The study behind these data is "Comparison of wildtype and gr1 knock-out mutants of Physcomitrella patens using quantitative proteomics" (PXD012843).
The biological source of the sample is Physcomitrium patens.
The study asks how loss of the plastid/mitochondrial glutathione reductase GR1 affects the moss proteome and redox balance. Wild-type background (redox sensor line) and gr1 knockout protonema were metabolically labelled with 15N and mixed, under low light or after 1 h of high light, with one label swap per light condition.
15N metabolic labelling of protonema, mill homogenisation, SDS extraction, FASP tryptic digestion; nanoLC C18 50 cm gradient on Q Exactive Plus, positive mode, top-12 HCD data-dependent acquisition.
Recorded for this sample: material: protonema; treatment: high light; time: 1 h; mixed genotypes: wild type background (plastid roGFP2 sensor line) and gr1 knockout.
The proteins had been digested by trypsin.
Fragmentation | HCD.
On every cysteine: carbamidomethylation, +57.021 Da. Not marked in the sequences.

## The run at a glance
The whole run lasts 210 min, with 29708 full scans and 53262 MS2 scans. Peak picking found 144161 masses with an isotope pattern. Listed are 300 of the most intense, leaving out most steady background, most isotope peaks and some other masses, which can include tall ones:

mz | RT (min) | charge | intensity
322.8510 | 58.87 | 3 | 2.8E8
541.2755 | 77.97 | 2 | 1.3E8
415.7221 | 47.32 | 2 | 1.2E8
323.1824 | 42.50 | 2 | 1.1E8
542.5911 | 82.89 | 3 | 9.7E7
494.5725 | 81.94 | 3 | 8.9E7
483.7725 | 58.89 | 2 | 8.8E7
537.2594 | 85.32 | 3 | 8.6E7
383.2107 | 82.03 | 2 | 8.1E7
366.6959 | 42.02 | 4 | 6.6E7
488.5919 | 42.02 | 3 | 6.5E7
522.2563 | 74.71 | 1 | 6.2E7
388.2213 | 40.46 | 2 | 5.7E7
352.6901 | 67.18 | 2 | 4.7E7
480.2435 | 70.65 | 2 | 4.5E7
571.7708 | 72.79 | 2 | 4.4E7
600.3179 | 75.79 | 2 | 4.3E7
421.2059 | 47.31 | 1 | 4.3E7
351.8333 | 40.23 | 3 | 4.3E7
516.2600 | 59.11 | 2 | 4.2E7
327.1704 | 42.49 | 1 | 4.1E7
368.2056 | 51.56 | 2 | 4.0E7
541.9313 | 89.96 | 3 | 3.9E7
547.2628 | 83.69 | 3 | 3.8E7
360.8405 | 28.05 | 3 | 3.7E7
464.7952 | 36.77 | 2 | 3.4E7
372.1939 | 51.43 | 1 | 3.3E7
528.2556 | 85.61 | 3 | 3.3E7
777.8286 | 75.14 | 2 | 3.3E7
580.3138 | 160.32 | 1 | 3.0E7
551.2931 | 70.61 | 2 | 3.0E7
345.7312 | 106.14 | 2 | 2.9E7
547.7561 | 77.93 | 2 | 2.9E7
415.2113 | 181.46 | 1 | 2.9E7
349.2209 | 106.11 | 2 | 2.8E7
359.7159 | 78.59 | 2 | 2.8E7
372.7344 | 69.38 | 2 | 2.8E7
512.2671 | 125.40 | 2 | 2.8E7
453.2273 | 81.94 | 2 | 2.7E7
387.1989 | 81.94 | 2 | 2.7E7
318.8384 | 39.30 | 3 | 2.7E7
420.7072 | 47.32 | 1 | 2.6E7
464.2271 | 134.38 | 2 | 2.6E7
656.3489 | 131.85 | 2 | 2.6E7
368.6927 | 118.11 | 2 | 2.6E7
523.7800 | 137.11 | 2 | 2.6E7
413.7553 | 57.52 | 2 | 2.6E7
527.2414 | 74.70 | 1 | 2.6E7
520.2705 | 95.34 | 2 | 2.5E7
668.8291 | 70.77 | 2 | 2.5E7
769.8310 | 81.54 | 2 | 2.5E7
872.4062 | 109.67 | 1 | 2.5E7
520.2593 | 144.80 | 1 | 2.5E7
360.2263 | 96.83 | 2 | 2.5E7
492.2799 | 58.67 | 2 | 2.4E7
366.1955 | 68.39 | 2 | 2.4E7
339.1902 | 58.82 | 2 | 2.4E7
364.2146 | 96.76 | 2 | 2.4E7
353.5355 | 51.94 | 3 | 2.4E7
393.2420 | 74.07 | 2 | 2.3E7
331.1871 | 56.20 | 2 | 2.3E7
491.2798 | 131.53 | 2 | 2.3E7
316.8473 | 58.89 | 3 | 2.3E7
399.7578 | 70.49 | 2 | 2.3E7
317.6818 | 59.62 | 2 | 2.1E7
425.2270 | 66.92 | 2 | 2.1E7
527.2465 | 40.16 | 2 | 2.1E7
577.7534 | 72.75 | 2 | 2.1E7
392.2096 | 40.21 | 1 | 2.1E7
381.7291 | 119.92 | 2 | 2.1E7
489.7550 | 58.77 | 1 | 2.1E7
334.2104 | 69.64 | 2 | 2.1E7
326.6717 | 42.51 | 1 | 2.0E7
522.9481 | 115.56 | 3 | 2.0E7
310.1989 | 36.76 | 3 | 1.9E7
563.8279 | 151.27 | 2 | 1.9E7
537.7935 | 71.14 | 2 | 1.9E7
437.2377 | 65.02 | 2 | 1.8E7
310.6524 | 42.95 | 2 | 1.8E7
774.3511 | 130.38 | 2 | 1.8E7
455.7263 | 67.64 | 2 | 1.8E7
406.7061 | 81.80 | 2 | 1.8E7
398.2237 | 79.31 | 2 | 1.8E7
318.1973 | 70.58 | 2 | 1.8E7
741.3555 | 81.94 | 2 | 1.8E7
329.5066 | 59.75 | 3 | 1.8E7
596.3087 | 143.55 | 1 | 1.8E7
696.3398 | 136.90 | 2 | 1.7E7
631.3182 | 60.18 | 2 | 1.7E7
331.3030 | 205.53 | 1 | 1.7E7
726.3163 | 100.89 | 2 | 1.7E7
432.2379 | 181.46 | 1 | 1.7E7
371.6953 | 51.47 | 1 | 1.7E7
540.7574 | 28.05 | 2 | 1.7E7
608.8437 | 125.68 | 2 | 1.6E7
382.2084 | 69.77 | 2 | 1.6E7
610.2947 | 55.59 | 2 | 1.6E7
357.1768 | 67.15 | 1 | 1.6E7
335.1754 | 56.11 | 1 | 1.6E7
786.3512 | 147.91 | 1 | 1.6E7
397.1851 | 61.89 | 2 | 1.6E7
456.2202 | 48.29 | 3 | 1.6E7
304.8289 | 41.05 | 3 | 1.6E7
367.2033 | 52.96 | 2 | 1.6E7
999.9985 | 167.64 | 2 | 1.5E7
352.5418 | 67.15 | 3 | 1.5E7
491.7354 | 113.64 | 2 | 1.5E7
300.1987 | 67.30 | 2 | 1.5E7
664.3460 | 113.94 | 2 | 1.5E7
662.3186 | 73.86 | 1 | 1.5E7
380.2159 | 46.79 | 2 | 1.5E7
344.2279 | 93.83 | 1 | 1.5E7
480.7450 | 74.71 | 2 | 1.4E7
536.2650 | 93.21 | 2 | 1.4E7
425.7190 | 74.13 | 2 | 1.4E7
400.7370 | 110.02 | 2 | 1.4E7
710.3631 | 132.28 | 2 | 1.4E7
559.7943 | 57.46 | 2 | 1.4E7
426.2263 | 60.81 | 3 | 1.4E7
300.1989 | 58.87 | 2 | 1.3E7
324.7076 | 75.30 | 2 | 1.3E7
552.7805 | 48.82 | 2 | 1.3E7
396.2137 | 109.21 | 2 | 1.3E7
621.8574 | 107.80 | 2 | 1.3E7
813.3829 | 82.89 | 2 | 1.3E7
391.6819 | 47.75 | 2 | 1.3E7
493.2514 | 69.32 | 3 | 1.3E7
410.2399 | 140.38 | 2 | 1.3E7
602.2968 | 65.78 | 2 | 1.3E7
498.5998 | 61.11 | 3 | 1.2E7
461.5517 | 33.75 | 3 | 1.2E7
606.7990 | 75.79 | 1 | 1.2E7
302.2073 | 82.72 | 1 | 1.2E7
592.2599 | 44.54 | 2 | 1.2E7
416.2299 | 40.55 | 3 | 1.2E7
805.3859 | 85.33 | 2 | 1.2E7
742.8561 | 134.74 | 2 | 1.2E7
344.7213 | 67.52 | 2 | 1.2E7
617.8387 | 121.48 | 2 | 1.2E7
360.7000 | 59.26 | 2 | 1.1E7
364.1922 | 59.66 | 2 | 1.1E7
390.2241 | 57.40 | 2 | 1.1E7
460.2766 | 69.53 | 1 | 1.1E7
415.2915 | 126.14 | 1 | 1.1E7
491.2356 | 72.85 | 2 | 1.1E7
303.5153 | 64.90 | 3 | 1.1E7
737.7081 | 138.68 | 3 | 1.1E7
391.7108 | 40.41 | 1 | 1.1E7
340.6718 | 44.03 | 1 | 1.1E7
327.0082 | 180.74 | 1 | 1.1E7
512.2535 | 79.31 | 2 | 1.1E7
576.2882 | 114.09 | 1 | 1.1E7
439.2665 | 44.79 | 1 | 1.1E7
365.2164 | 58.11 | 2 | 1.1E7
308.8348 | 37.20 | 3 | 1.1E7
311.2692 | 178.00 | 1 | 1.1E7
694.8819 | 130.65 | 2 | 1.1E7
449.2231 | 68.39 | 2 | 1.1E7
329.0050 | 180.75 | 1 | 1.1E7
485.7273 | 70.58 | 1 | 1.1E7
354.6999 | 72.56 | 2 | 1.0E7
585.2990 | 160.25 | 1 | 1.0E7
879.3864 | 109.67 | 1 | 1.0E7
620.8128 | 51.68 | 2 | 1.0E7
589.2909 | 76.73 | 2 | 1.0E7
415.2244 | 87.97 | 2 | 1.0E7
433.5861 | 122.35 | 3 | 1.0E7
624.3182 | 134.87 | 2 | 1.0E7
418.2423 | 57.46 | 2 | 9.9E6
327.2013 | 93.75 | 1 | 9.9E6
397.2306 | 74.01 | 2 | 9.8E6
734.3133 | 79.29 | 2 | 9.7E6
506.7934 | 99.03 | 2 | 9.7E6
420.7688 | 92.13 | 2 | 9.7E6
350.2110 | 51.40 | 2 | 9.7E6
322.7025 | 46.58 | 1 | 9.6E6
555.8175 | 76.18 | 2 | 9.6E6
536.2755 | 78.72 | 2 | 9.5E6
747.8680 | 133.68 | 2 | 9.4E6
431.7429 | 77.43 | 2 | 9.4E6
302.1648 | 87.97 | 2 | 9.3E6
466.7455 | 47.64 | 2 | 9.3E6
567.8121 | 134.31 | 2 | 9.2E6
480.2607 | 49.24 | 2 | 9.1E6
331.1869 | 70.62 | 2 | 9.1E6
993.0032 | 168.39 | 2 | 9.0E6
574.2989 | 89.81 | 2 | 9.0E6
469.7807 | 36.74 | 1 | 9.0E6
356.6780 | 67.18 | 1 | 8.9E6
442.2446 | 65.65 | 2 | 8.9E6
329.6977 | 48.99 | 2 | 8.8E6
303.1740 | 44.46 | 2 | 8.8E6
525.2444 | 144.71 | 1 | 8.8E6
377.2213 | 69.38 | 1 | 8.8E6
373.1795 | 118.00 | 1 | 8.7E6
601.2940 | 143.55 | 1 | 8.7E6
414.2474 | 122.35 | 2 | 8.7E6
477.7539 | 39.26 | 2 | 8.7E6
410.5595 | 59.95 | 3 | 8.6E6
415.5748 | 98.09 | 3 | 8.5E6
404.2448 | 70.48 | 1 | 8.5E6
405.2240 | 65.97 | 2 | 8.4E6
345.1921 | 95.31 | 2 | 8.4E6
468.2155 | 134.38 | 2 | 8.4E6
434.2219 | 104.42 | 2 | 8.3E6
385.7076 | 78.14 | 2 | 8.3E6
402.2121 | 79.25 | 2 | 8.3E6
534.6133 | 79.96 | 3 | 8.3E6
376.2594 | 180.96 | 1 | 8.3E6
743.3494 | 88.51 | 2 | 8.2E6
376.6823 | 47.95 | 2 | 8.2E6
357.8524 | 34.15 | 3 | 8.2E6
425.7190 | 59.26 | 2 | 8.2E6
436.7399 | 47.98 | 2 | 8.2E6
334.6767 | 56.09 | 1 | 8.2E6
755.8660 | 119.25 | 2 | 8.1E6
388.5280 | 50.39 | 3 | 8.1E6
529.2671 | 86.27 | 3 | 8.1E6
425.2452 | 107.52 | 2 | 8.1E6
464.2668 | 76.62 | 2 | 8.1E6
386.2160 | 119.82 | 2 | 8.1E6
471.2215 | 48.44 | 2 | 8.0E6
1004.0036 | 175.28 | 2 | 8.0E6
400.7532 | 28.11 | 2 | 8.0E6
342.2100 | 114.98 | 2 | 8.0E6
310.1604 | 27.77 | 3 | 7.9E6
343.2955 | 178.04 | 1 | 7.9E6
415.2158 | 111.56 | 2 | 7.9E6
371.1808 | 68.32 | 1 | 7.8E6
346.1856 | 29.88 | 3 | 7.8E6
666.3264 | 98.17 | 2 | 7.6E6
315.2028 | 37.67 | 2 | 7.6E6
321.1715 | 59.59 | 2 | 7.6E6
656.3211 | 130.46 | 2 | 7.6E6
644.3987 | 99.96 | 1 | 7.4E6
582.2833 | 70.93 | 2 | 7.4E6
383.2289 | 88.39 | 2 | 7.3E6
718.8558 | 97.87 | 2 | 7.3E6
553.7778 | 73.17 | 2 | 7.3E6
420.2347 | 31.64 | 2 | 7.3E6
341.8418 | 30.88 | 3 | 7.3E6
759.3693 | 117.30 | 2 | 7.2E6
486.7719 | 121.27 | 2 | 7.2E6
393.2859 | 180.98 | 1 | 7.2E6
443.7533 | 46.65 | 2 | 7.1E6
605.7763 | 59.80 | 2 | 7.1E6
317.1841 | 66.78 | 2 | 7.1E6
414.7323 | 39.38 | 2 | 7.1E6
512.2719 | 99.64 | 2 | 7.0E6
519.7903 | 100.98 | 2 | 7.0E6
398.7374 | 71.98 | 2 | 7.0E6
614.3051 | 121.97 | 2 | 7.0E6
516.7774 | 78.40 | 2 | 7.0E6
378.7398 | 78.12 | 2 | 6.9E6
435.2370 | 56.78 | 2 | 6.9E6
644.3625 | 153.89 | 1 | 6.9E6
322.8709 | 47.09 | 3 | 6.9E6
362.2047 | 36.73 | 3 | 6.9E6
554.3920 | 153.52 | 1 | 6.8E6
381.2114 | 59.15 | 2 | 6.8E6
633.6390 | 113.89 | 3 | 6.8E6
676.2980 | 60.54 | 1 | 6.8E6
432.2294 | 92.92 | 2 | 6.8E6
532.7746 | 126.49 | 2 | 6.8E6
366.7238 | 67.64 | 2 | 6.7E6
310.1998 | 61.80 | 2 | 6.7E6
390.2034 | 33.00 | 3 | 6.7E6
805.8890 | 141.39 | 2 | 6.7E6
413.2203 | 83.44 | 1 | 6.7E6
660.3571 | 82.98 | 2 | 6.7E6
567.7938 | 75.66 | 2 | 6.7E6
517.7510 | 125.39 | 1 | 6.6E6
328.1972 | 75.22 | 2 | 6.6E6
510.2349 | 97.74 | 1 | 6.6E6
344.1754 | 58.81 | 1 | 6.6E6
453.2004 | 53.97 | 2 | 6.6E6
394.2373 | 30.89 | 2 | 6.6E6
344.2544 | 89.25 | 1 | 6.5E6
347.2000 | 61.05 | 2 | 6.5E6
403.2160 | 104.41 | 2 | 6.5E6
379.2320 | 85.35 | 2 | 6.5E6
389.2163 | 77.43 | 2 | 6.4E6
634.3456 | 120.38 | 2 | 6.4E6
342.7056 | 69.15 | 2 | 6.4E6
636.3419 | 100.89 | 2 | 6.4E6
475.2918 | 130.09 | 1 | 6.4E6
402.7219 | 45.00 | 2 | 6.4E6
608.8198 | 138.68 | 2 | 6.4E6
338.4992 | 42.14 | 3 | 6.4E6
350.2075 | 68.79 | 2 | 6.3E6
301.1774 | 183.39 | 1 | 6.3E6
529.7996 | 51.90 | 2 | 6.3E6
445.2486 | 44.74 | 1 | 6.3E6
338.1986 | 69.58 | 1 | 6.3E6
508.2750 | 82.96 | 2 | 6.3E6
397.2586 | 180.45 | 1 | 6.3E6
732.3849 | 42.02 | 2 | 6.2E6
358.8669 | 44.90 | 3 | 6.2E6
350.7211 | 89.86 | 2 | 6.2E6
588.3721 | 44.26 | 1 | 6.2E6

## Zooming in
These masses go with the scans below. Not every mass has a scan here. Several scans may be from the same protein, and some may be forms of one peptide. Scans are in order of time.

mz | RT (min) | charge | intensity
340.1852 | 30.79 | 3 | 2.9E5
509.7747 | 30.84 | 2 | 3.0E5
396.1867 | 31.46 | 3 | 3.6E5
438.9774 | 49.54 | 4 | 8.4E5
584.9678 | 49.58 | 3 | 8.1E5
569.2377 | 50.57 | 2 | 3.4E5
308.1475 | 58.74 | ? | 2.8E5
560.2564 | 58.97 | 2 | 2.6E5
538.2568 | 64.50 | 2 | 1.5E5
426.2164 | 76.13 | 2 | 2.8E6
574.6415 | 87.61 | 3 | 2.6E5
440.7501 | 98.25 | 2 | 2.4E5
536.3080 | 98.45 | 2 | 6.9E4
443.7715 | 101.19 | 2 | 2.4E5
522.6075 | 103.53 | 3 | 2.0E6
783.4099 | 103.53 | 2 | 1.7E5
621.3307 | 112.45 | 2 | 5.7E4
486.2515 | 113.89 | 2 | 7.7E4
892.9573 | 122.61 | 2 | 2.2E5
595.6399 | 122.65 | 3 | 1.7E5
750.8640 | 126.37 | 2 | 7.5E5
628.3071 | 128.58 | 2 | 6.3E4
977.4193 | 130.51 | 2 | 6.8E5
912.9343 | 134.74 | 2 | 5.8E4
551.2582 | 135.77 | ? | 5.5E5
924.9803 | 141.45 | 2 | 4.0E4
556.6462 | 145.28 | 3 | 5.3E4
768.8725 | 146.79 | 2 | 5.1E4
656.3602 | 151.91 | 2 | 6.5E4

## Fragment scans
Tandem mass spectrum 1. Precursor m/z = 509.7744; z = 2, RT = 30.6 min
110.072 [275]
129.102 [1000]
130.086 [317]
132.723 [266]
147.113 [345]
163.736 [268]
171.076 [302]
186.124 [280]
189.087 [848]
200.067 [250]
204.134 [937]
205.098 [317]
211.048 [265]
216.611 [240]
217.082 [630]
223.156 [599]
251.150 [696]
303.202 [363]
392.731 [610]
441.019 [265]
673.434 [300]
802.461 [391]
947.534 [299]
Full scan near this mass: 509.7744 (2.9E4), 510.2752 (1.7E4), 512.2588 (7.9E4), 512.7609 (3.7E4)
Fragment assignments: 147.11 y1+, 204.13 y2+, 303.20 y3+, 802.46 y7+, 217.08 b2+, 129.10 y1-H2O+, 130.09 y1-NH3+, 186.12 y2-H2O+, 392.73 y7-H2O++, 189.09 a2+
What it could be: {"SEEKELVGK": "confident"}
From: Tr-type G domain-containing protein (LOC112284808, A9U245)

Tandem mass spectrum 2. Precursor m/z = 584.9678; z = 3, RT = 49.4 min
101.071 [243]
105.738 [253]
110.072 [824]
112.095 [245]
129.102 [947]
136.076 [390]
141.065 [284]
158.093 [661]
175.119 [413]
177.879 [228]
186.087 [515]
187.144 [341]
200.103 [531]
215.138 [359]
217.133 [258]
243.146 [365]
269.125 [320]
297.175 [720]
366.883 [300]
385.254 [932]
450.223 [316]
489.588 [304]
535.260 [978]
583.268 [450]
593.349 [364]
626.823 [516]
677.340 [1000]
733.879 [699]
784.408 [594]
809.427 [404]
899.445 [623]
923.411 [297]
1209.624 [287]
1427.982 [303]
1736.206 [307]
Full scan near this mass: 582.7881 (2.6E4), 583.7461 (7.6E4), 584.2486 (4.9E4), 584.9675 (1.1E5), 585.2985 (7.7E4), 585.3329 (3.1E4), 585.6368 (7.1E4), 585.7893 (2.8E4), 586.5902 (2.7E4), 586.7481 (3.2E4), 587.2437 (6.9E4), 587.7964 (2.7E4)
Fragment assignments: 175.12 y1+, 385.25 y3+, 593.35 y5+, 297.18 y5++, 809.43 y7+, 626.82 y11++, 677.34 y12++, 733.88 y13++, 489.59 y13+++, 784.41 y14++, 186.09 b2+, 269.13 b3-H2O+, 158.09 a2+, 187.14 internal TL-CO, 215.14 internal TL, 110.07 H immonium
What it could be: {"NATLTGEKETDAHPIR": "confident"}
From: Tr-type G domain-containing protein (LOC112284808, A9U245)

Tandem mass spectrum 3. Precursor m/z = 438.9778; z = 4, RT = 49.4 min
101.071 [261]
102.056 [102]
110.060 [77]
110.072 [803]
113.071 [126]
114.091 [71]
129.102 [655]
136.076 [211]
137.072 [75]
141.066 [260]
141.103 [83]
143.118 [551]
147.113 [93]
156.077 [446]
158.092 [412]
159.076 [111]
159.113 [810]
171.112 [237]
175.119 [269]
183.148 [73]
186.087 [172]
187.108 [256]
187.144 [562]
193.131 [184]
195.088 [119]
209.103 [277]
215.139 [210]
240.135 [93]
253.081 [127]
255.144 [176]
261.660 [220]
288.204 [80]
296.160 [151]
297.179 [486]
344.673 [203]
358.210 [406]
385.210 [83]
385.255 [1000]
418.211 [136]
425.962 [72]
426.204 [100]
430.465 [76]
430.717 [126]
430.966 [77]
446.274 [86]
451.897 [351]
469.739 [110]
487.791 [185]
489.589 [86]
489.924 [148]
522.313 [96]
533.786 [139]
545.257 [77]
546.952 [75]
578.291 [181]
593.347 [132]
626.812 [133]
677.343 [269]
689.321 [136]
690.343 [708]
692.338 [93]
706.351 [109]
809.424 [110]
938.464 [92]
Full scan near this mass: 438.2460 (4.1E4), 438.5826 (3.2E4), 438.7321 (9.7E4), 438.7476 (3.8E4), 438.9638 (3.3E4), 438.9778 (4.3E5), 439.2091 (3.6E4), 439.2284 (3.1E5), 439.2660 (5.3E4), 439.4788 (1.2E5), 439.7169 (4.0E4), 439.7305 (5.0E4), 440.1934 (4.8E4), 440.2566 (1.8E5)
The same neutral mass as scan 2, in a different charge state and at about the same time. Shared peaks include scan 2's y1+, y3+, y5+, y5++, y7+, y11++, y12++ and y13+++.
Fragment assignments: 175.12 y1+, 288.20 y2+, 385.26 y3+, 193.13 y3++, 522.31 y4+, 261.66 y4++, 593.35 y5+, 297.18 y5++, 809.42 y7+, 938.46 y8+, 469.74 y8++, 533.79 y9++, 626.81 y11++, 418.21 y11+++, 677.34 y12++, 451.90 y12+++, 489.59 y13+++, 546.95 y15+++, 186.09 b2+, 158.09 a2+, 102.06 E immonium, 110.07 H immonium, 489.92 y13+++ isotope
What it could be: {"NATLTGEKETDAHPIR": "confident"}
From: Tr-type G domain-containing protein (LOC112284808, A9U245)

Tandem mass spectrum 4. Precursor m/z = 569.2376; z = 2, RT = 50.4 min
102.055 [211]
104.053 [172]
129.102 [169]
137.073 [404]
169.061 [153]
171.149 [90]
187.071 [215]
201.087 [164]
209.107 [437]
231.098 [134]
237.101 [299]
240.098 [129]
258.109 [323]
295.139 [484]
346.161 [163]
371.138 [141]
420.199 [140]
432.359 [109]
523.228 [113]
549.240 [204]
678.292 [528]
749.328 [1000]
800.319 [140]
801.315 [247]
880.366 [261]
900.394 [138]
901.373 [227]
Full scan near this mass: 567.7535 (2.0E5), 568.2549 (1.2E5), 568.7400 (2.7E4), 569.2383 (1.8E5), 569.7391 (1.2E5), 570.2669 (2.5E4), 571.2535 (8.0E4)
Fragment assignments: 420.20 y3+, 549.24 y4+, 678.29 y5+, 749.33 y6+, 880.37 y7+, 187.07 b2+, 258.11 b3+, 169.06 b2-H2O+, 240.10 b3-H2O+, 371.14 b4-H2O+, 102.06 a1+, 201.09 internal AE, 104.05 M immonium
What it could be: {"EGAMAEENMR": "confident"}
From: a variant or close relative of Tr-type G domain-containing protein (LOC112284808, A9U245)

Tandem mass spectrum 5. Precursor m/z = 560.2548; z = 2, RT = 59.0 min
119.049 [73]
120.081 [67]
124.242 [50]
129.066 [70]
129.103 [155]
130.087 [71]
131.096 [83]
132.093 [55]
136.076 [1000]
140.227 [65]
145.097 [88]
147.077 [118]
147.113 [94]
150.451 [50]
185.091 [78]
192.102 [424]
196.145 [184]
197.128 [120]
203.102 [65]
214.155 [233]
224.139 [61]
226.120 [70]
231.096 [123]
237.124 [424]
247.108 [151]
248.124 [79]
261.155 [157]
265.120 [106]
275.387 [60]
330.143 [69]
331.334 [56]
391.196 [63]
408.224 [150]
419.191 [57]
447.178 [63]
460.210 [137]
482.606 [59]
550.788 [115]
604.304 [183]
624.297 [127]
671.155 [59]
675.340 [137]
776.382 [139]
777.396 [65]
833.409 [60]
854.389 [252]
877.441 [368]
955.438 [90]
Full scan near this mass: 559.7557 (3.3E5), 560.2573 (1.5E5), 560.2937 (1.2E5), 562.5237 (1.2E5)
Fragment assignments: 147.11 y1+, 261.16 y2+, 408.22 y3+, 624.30 y5+, 854.39 y7+, 955.44 y8+, 265.12 b2+, 129.10 y1-H2O+, 130.09 y1-NH3+, 391.20 y3-NH3+, 247.11 b2-H2O+, 237.12 a2+, 185.09 internal TT-H2O, 203.10 internal TT, 231.10 internal TE, 120.08 F immonium, 136.08 Y immonium
What it could be: {"YTTETDFNK as its M+1 isotope": "confident"}
From: Uncharacterized protein (LOC112284828, A9RCL2)

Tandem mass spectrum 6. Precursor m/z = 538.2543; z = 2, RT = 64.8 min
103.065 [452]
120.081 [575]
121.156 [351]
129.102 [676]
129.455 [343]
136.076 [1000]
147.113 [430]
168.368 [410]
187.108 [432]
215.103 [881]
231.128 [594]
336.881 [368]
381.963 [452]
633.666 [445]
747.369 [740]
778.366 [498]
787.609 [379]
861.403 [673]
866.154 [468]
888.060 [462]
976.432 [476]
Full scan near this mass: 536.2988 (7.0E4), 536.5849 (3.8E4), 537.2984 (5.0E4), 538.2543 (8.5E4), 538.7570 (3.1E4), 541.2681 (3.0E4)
Fragment assignments: 147.11 y1+, 747.37 y6+, 861.40 y7+, 976.43 y8+, 215.10 b2+, 129.10 y1-H2O+, 187.11 a2+
What it could be: {"VDNPSTWEK": "fairly confident"}
From: Uncharacterized protein (LOC112284828, A9RCL2)

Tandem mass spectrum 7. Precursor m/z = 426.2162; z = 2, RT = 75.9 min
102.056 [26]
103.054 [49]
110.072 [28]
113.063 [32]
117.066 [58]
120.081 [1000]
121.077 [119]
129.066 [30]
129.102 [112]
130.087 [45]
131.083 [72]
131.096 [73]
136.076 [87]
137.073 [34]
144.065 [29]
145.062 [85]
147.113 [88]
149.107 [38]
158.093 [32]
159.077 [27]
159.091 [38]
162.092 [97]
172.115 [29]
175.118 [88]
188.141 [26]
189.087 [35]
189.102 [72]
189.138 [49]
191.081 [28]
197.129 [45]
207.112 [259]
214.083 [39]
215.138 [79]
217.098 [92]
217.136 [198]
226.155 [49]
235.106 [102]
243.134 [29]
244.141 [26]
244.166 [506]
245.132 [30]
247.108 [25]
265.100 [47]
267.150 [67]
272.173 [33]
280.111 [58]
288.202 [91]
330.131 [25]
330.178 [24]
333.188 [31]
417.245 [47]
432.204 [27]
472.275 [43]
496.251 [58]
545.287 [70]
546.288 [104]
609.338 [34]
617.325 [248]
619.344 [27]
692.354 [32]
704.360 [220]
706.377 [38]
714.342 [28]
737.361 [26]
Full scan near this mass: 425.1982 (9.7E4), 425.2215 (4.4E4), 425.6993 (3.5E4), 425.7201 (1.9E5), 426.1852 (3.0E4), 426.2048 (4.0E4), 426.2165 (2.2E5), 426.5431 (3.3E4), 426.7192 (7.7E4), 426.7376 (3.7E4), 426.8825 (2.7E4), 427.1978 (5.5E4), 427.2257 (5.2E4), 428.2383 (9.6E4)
Fragment assignments: 175.12 y1+, 288.20 y2+, 417.25 y3+, 546.29 y4+, 617.33 y5+, 704.36 y6+, 235.11 b2+, 158.09 y1-NH3+, 217.10 b2-H2O+, 207.11 a2+, 131.08 internal SA-CO, 159.08 internal SA, 215.14 internal EL-CO, 243.13 internal EL, 330.13 internal AEE, 102.06 E immonium, 120.08 F immonium
What it could be: {"FSAEELR": "confident"}
From: Tr-type G domain-containing protein (LOC112284808, A9U245)

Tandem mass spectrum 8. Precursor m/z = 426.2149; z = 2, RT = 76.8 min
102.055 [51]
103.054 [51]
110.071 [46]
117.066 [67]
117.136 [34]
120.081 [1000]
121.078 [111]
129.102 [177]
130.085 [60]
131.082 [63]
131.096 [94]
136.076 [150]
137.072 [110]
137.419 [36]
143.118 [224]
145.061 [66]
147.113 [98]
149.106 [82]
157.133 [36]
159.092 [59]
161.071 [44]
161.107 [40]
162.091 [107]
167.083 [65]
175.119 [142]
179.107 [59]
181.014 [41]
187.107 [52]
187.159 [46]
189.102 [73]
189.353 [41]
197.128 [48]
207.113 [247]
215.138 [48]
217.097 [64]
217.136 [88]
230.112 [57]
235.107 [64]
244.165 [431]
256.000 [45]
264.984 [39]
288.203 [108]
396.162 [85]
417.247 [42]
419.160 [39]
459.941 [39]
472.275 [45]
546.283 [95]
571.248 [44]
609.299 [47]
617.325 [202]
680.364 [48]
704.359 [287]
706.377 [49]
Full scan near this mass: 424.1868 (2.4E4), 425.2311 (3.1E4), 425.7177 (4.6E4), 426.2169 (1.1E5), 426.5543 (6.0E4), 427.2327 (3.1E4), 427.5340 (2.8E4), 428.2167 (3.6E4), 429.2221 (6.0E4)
Same precursor as scan 7. Recurring here: that scan's b2+, y1+, y2+, y3+, y4+, y5+ and y6+.
Fragment assignments: 175.12 y1+, 288.20 y2+, 417.25 y3+, 546.28 y4+, 617.33 y5+, 704.36 y6+, 235.11 b2+, 217.10 b2-H2O+, 207.11 a2+, 102.06 E immonium, 120.08 F immonium
What it could be: {"FSAEELR": "confident"}
From: Tr-type G domain-containing protein (LOC112284808, A9U245)

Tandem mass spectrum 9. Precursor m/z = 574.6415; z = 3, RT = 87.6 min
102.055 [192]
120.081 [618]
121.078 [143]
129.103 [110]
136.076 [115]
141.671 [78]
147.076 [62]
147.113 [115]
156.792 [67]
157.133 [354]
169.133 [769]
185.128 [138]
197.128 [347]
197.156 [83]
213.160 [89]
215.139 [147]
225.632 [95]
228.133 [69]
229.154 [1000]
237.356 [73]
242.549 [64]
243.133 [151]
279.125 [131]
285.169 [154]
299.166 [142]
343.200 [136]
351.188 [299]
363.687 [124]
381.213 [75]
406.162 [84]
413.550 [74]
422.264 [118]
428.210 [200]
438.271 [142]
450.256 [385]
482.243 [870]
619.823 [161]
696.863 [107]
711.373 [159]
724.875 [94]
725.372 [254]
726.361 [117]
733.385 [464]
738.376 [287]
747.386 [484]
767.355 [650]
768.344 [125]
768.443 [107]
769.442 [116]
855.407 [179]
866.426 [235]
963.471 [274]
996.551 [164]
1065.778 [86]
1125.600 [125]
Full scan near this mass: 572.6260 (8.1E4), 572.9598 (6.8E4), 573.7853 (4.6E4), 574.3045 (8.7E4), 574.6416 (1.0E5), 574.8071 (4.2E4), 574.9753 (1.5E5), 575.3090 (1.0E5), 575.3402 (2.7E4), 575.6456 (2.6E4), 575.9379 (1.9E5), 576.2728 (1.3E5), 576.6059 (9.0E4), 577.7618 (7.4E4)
Fragment assignments: 229.15 y2+, 768.44 y7+, 996.55 y9+, 1125.60 y10+, 351.19 b3+, 450.26 b4+, 225.63 b4++, 299.17 b5++, 726.36 b6+, 363.69 b6++, 855.41 b7+, 428.21 b7++, 619.82 b10++, 696.86 b12++, 747.39 b13++, 738.38 b13-H2O++, 422.26 a4+, 406.16 internal FEE, 102.06 E immonium, 120.08 F immonium
What it could be: {"RGHVFEEVQRPGTPL": "confident"}
From: Tr-type G domain-containing protein (LOC112284808, A9U245)

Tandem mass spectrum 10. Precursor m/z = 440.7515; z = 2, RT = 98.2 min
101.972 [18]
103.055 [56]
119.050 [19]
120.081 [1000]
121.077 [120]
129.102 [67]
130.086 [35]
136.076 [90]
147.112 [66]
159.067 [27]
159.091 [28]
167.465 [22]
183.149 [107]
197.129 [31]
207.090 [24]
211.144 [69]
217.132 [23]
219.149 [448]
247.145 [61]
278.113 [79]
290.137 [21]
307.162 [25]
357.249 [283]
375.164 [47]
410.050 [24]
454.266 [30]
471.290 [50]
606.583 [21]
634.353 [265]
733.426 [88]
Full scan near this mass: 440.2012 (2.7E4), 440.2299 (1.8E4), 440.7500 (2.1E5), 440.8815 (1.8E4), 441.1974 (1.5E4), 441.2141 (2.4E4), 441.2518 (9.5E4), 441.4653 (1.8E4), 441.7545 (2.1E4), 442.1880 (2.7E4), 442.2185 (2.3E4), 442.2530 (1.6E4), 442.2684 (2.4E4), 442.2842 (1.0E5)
Fragment assignments: 147.11 y1+, 357.25 y3+, 471.29 y4+, 634.35 y5+, 733.43 y6+, 247.15 b2+, 129.10 y1-H2O+, 130.09 y1-NH3+, 454.27 y4-NH3+, 219.15 a2+, 183.15 internal PI-CO, 211.14 internal PI, 278.11 internal YN, 375.16 internal YNP, 120.08 F immonium, 136.08 Y immonium
What it could be: {"FVYNPIK": "confident"}
From: Tr-type G domain-containing protein (LOC112284808, A9U245)

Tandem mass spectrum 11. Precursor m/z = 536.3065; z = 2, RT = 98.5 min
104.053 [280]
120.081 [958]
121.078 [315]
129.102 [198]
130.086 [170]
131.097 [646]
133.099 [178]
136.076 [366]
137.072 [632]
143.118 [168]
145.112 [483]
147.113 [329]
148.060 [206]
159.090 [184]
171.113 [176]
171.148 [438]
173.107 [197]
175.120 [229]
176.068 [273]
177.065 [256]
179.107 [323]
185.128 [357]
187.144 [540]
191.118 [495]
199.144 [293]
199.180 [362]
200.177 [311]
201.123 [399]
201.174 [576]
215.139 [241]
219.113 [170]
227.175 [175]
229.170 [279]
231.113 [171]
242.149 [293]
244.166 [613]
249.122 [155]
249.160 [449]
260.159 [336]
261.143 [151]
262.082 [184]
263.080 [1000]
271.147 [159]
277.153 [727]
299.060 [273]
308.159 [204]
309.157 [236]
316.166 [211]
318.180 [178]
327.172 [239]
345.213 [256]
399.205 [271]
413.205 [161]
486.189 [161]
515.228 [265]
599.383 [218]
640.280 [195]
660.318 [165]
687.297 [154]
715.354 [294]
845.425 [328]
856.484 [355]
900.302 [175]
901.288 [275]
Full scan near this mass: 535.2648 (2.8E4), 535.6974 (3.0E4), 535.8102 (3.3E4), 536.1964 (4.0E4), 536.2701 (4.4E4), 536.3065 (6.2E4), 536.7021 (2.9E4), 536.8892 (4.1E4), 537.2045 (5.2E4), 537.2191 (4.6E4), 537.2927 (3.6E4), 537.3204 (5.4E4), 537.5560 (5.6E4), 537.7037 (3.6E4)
Fragment assignments: none
What it could be: no peptide assigned

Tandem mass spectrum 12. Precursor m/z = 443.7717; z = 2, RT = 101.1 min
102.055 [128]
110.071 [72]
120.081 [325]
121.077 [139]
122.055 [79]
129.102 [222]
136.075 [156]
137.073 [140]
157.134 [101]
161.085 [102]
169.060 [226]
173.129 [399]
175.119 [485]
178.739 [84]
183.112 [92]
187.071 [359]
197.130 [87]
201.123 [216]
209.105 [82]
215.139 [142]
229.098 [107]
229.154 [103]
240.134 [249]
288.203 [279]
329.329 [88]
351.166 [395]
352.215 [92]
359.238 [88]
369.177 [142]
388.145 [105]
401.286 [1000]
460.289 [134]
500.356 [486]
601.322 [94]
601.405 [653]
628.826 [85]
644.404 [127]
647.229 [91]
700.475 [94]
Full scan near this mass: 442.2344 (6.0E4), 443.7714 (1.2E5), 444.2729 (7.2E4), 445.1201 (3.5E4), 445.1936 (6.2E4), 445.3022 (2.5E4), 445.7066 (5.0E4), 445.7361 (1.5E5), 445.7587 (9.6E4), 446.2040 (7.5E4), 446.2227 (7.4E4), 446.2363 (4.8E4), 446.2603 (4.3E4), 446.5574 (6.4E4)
Fragment assignments: 175.12 y1+, 288.20 y2+, 401.29 y3+, 500.36 y4+, 601.41 y5+, 700.48 y6+, 187.07 b2+, 169.06 b2-H2O+, 369.18 b4-H2O+, 102.06 a1+, 173.13 internal VT-CO, 183.11 internal VT-H2O, 201.12 internal VT
What it could be: {"EGVTVILR": "confident"}
From: Single-stranded DNA binding protein Ssb-like OB fold domain-containing protein (LOC112283445, A9TST7)

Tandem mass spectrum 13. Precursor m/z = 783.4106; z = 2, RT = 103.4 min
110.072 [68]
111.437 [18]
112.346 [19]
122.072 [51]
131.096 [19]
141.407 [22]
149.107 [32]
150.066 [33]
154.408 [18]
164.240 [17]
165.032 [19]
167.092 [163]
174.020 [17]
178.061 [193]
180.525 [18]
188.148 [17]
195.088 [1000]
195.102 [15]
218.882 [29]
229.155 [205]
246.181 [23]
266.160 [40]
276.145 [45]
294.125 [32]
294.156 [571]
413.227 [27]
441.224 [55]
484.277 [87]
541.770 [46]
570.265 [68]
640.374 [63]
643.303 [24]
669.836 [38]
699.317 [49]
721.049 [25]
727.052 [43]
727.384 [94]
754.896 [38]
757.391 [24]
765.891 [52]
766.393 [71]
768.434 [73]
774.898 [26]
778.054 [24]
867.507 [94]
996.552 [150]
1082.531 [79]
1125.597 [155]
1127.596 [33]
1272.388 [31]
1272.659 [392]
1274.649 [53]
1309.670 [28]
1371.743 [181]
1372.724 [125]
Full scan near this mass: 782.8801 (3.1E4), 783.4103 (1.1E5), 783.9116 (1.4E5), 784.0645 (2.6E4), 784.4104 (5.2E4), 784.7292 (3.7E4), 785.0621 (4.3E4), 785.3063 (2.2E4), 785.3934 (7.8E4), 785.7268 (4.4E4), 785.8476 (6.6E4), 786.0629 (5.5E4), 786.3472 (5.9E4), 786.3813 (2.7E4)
Relative to scan 9, this peptide measures about 156.10 Da lighter. The peaks in common include scan 9's y2+, y7+, y9+ and y10+. Moved by the same mass, divided by the ion's charge: scan 9's b3+ to 195.09 (b2+ here), b4+ to 294.16 (b3+ here), b6+ to 570.27 (b5+ here), b7+ to 699.32 (b6+ here), b10++ to 541.77 (b9++ here).
Fragment assignments: 229.16 y2+, 484.28 y5+, 640.37 y6+, 768.43 y7+, 867.51 y8+, 996.55 y9+, 1125.60 y10+, 1272.66 y11+, 1371.74 y12+, 754.90 y13++, 195.09 b2+, 294.16 b3+, 441.22 b4+, 570.27 b5+, 699.32 b6+, 1082.53 b9+, 541.77 b9++, 276.15 b3-H2O+, 167.09 a2+, 266.16 a3+, 413.23 a4+, 774.90 precursor-NH3++, 110.07 H immonium
What it could be: {"GHVFEEVQRPGTPL": "confident"}
From: Tr-type G domain-containing protein (LOC112284808, A9U245)

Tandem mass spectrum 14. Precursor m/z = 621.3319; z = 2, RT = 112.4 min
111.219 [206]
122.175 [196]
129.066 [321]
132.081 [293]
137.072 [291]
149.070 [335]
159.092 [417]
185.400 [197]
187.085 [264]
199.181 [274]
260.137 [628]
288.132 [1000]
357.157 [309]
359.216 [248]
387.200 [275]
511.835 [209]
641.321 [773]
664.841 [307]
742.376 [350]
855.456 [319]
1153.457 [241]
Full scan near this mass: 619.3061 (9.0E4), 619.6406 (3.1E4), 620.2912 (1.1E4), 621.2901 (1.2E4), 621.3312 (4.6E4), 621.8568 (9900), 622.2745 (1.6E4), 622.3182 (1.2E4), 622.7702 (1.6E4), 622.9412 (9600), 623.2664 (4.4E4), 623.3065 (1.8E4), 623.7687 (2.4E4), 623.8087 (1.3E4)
Fragment assignments: 641.32 y6+, 855.46 y8+, 288.13 b2+, 387.20 b3+, 260.14 a2+, 159.09 W immonium
What it could be: {"TWVITPGNPEK": "fairly confident"}
From: Probable glutamyl endopeptidase, chloroplastic (LOC112276044, A0A2K1IJI3)

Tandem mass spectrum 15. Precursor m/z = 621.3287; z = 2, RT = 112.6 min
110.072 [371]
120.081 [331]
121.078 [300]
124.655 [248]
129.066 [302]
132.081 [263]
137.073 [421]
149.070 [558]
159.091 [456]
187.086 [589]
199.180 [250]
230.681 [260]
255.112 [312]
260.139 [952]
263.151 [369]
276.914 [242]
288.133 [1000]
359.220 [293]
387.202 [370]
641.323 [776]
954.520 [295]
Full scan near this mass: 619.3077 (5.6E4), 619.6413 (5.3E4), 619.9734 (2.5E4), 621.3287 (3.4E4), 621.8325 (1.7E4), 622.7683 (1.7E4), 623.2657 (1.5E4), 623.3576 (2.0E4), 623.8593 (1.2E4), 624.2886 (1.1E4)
The same precursor as scan 14 and at about the same time. Recurring here: scan 14's b2+, b3+ and y6+.
Fragment assignments: 641.32 y6+, 954.52 y9+, 288.13 b2+, 387.20 b3+, 260.14 a2+, 159.09 W immonium
What it could be: {"TWVITPGNPEK": "tentative"}
From: Probable glutamyl endopeptidase, chloroplastic (LOC112276044, A0A2K1IJI3), if the peptide is right

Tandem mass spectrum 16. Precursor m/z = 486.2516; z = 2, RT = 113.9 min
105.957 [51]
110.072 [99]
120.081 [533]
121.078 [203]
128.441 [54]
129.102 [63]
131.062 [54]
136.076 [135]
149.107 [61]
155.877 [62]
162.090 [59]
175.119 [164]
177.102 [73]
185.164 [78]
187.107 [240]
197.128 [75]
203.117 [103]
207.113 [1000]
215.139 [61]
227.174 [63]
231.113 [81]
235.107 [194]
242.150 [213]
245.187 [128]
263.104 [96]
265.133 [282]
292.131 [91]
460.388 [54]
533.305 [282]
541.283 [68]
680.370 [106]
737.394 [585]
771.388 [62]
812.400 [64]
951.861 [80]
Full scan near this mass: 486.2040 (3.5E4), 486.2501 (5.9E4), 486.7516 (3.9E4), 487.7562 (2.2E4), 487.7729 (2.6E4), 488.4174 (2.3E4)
Fragment assignments: 175.12 y1+, 533.31 y5+, 680.37 y6+, 737.39 y7+, 235.11 b2+, 292.13 b3+, 207.11 a2+, 197.13 internal TL-H2O, 215.14 internal TL, 120.08 F immonium
What it could be: {"SFGFSGTLR": "confident"}
From: Tr-type G domain-containing protein (LOC112284808, A9U245)

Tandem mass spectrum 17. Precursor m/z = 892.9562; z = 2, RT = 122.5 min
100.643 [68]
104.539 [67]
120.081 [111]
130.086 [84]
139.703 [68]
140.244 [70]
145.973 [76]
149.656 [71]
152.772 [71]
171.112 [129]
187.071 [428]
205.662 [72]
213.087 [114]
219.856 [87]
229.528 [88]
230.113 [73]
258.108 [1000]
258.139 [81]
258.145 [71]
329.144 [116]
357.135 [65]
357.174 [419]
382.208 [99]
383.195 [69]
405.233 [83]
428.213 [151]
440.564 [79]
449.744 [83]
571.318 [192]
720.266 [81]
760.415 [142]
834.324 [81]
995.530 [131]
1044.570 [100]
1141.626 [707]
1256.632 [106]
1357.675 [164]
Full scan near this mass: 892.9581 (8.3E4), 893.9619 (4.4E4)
Fragment assignments: 760.42 y7+, 1044.57 y10+, 1141.63 y11+, 571.32 y11++, 1256.63 y12+, 1357.68 y13+, 187.07 b2+, 258.11 b3+, 357.17 b4+, 428.21 b5+, 130.09 y1-NH3+, 258.15 y2-NH3+, 230.11 a3+, 171.11 internal AV, 213.09 internal DP, 382.21 internal PGQV
What it could be: {"DAAVATDPGQVTDAVVQK": "fairly confident"}
From: Membrane insertase YidC/Oxa/ALB C-terminal domain-containing protein (LOC112280136, A0A2K1KX22)

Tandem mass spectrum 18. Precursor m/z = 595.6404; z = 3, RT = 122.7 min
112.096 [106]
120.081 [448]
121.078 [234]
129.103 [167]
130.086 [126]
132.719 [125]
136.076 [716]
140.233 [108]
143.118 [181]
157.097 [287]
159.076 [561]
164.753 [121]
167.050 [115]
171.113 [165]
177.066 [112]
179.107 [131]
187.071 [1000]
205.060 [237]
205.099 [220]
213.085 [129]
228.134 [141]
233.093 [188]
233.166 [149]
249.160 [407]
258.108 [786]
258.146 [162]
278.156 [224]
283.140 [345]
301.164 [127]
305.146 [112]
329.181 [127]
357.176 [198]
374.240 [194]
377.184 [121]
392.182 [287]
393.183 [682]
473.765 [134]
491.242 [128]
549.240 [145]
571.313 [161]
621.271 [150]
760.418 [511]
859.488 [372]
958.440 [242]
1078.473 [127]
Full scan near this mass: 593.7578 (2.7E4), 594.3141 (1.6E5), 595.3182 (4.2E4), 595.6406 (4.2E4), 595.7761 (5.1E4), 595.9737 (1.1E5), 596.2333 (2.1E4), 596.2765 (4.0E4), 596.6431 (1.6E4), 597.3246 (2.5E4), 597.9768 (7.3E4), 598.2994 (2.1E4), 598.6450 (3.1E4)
The same neutral mass as scan 17, at another charge and at about the same time. The peaks in common include scan 17's b2+, b3+, b4+, y7+ and y11++.
Fragment assignments: 374.24 y3+, 760.42 y7+, 859.49 y8+, 571.31 y11++, 187.07 b2+, 258.11 b3+, 357.18 b4+, 129.10 y1-H2O+, 130.09 y1-NH3+, 258.15 y2-NH3+, 179.11 y3-NH3++, 159.08 a2+, 329.18 a4+, 283.14 internal PGQ
What it could be: {"DAAVATDPGQVTDAVVQK": "fairly confident"}
From: Membrane insertase YidC/Oxa/ALB C-terminal domain-containing protein (LOC112280136, A0A2K1KX22)

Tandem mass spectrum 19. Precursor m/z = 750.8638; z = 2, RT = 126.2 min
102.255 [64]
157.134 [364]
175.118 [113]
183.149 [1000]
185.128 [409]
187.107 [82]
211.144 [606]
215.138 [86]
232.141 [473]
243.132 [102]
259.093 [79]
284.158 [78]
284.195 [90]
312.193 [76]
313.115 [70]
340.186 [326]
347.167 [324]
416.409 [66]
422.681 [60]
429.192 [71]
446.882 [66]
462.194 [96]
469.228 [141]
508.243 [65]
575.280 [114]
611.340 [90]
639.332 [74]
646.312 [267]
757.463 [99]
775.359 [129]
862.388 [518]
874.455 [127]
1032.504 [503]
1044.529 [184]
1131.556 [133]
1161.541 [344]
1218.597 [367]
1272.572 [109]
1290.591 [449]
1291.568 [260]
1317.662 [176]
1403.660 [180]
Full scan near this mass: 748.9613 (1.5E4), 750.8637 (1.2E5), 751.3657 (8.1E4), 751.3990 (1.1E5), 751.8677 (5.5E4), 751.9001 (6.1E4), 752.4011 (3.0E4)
Fragment assignments: 175.12 y1+, 232.14 y2+, 347.17 y3+, 462.19 y4+, 575.28 y5+, 646.31 y6+, 775.36 y7+, 862.39 y8+, 1032.50 y10+, 1161.54 y11+, 1290.59 y12+, 1403.66 y13+, 211.14 b2+, 340.19 b3+, 469.23 b4+, 639.33 b6+, 1272.57 y12-H2O+, 508.24 b5-H2O+, 183.15 a2+, 312.19 a3+, 611.34 a6+, 157.13 internal AI-CO, 185.13 internal AI, 215.14 internal LE-CO, 243.13 internal LE, 259.09 internal EE
What it could be: {"PLEEGLSEAIDDGR": "confident"}
From: a variant or close relative of Tr-type G domain-containing protein (LOC112284808, A9U245)

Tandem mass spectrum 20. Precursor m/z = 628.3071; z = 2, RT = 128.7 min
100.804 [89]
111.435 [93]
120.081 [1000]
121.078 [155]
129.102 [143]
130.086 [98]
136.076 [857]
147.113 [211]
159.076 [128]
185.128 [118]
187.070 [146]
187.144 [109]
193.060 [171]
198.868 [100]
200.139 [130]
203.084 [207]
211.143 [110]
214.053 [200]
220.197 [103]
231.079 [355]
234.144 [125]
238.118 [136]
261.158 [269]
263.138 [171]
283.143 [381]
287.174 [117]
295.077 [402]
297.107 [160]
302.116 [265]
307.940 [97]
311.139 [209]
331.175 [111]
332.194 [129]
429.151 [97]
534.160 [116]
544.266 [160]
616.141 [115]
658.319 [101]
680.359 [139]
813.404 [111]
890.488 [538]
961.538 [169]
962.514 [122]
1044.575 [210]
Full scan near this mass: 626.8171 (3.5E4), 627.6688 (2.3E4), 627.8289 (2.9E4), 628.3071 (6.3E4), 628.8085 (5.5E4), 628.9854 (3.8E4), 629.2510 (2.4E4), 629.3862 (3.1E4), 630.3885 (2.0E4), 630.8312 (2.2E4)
Fragment assignments: 147.11 y1+, 234.14 y2+, 680.36 y6+, 890.49 y8+, 961.54 y9+, 295.08 b2+, 129.10 y1-H2O+, 130.09 y1-NH3+, 1044.58 y10-CH4SO+, 231.08 b2-CH4SO+, 302.12 b3-CH4SO+, 332.19 internal IFA, 120.08 F immonium
What it could be: {"M(ox)M(ox)APIFADLSK": "confident"}
From: Thioredoxin domain-containing protein (LOC112279564, A0A7I4BVA0)

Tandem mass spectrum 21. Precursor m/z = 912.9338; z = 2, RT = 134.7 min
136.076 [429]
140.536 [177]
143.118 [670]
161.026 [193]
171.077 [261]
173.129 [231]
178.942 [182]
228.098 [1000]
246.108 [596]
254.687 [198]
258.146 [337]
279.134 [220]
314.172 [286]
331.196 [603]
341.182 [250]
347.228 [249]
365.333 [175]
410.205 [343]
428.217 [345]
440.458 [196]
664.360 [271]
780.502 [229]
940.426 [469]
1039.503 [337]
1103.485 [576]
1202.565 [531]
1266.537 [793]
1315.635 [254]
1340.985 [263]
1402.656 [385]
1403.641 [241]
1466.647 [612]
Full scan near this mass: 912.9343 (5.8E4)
Fragment assignments: 347.23 y3+, 664.36 y6+, 940.43 y8+, 1103.49 y9+, 1266.54 y10+, 1466.65 y12+, 246.11 b3+, 1315.64 y11-CH4SO+, 171.08 b2-H2O+, 228.10 b3-H2O+, 341.18 b4-H2O+, 428.22 b5-H2O+, 258.15 internal GIS, 136.08 Y immonium
What it could be: {"STGISLYYEM(ox)TSESLK": "fairly confident"}
From: Tr-type G domain-containing protein (LOC112284808, A9U245)

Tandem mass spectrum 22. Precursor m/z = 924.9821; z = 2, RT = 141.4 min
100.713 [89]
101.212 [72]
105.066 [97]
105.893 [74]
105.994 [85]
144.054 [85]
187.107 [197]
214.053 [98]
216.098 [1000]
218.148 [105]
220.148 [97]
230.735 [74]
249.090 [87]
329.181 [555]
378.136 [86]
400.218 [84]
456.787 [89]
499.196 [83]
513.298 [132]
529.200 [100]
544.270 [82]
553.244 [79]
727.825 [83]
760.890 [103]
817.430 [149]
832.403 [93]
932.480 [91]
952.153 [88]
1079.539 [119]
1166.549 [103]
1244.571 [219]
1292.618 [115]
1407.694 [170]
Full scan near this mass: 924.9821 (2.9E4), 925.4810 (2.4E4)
Fragment assignments: 218.15 y2+, 932.48 y8+, 1079.54 y9+, 1407.69 y12+, 760.89 y13++, 817.43 y14++, 216.10 b2+, 329.18 b3+, 513.30 b5+
What it could be: {"SQILAQEFGWDKDLAK": "fairly confident"}
From: Tr-type G domain-containing protein (LOC112284808, A9U245)

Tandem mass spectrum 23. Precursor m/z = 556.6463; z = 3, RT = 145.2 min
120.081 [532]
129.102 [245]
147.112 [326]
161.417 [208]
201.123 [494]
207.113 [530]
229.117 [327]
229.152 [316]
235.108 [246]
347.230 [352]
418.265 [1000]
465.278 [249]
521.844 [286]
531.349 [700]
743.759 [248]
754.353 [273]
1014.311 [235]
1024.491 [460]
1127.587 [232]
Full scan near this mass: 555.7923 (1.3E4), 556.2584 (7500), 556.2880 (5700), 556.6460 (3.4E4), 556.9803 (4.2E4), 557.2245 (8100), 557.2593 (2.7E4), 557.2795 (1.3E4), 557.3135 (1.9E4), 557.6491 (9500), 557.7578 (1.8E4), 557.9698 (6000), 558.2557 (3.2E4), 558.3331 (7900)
Fragment assignments: 147.11 y1+, 347.23 y3+, 418.27 y4+, 531.35 y5+, 465.28 b4+, 1024.49 b9+, 129.10 y1-H2O+, 201.12 y4-NH3++, 229.12 internal DL
What it could be: {"LLHTITDDDLIASLK": "fairly confident"}
From: DUF6817 domain-containing protein (LOC112294679, A9SDI0)

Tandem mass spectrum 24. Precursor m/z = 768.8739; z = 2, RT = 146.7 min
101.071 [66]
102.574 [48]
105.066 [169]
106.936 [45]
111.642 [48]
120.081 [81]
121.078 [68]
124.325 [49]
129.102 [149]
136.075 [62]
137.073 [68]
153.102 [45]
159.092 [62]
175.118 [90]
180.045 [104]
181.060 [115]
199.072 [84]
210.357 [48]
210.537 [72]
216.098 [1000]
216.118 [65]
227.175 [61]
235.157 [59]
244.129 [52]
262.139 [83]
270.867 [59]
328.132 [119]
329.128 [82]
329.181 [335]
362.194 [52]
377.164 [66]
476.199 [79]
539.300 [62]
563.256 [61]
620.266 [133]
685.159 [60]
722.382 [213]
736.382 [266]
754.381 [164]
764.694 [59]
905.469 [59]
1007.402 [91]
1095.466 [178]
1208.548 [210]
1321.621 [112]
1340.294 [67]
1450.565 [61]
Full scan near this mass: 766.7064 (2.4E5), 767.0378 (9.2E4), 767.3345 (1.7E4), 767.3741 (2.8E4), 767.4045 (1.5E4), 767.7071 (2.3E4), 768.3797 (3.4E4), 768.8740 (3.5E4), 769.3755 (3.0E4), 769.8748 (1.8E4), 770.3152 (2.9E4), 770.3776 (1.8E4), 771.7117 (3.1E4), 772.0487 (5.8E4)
Relative to scan 22, the neutral mass is about 312.22 Da lighter. Shared peaks include that scan's b2+ and b3+. Moved by the same mass: scan 22's y8+ to 620.27 (y5+ here), y12+ to 1095.47 (y9+ here).
Fragment assignments: 262.14 y2+, 377.16 y3+, 563.26 y4+, 620.27 y5+, 1095.47 y9+, 1208.55 y10+, 1321.62 y11+, 216.10 b2+, 329.18 b3+, 244.13 y2-H2O+, 1007.40 y8-NH3+, 199.07 b2-NH3+, 227.18 internal IL, 101.07 Q immonium, 120.08 F immonium, 159.09 W immonium
What it could be: {"SQILAQEFGWDKD": "confident"}
From: Tr-type G domain-containing protein (LOC112284808, A9U245)

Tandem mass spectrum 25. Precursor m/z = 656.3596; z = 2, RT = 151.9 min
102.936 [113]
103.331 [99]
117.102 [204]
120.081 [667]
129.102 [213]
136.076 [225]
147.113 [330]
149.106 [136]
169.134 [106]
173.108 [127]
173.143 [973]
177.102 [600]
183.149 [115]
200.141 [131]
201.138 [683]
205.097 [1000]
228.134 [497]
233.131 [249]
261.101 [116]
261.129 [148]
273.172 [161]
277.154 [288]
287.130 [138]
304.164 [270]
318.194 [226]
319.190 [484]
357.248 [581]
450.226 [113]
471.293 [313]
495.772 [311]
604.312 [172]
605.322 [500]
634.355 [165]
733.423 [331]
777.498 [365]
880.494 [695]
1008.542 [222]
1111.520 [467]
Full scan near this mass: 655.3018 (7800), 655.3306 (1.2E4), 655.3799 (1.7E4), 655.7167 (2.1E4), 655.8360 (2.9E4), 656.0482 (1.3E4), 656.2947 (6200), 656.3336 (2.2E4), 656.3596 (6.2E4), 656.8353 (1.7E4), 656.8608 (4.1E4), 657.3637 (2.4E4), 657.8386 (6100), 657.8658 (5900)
Against scan 10, this peptide measures about 431.22 Da heavier. Shared peaks include scan 10's y1+, y3+, y4+, y5+ and y6+.
Fragment assignments: 147.11 y1+, 357.25 y3+, 471.29 y4+, 634.36 y5+, 733.42 y6+, 880.49 y7+, 1008.54 y8+, 205.10 b2+, 304.16 b3+, 129.10 y1-H2O+, 177.10 a2+, 228.13 internal VQ, 120.08 F immonium, 136.08 Y immonium
What it could be: {"GFVQFVYNPIK": "confident"}
From: Tr-type G domain-containing protein (LOC112284808, A9U245)

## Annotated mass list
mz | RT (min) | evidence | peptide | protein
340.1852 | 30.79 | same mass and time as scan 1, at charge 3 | SEEKELVGK | Tr-type G domain-containing protein (A9U245)
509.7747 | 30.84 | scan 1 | SEEKELVGK | Tr-type G domain-containing protein (A9U245)
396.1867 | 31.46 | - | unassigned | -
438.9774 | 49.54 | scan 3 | NATLTGEKETDAHPIR | Tr-type G domain-containing protein (A9U245)
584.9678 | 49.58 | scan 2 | NATLTGEKETDAHPIR | Tr-type G domain-containing protein (A9U245)
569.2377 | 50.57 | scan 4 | EGAMAEENMR | a variant or close relative of Tr-type G domain-containing protein (A9U245)
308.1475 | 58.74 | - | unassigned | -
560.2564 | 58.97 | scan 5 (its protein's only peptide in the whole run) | YTTETDFNK as its M+1 isotope | Uncharacterized protein (A9RCL2) (rests on one peptide)
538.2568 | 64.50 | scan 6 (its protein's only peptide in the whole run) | VDNPSTWEK | Uncharacterized protein (A9RCL2) (rests on one peptide)
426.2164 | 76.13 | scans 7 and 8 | FSAEELR | Tr-type G domain-containing protein (A9U245)
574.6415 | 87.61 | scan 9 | RGHVFEEVQRPGTPL | Tr-type G domain-containing protein (A9U245)
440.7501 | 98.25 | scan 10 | FVYNPIK | Tr-type G domain-containing protein (A9U245)
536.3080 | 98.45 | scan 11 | unassigned | -
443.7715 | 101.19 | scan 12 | EGVTVILR | Single-stranded DNA binding protein Ssb-like OB fold domain-containing protein (A9TST7)
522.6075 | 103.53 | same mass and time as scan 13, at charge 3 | GHVFEEVQRPGTPL | Tr-type G domain-containing protein (A9U245)
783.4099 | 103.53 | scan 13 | GHVFEEVQRPGTPL | Tr-type G domain-containing protein (A9U245)
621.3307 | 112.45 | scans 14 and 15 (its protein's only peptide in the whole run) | TWVITPGNPEK | Probable glutamyl endopeptidase, chloroplastic (A0A2K1IJI3) (rests on one peptide)
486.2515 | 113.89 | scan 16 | SFGFSGTLR | Tr-type G domain-containing protein (A9U245)
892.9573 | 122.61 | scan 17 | DAAVATDPGQVTDAVVQK | Membrane insertase YidC/Oxa/ALB C-terminal domain-containing protein (A0A2K1KX22)
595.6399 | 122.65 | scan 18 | DAAVATDPGQVTDAVVQK | Membrane insertase YidC/Oxa/ALB C-terminal domain-containing protein (A0A2K1KX22)
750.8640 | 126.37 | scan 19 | PLEEGLSEAIDDGR | a variant or close relative of Tr-type G domain-containing protein (A9U245)
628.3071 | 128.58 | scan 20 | M(ox)M(ox)APIFADLSK | Thioredoxin domain-containing protein (A0A7I4BVA0)
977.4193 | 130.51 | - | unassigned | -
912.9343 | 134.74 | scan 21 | STGISLYYEM(ox)TSESLK | Tr-type G domain-containing protein (A9U245)
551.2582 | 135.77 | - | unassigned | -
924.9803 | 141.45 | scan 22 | SQILAQEFGWDKDLAK | Tr-type G domain-containing protein (A9U245)
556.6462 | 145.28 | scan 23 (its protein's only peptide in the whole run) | LLHTITDDDLIASLK | DUF6817 domain-containing protein (A9SDI0) (rests on one peptide)
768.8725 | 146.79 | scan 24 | SQILAQEFGWDKD | Tr-type G domain-containing protein (A9U245)
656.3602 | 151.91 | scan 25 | GFVQFVYNPIK | Tr-type G domain-containing protein (A9U245)

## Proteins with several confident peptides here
- Scans 1, 2, 3, 4, 7, 8, 9, 10, 13, 16, 19, 21, 22, 24 and 25: 13 peptides of Tr-type G domain-containing protein (LOC112284808, A9U245) or of its close relatives.
- Scans 5 and 6: 2 peptides of Uncharacterized protein (LOC112284828, A9RCL2). These scans cover residues 125-133 and 151-159 of its 262 residues.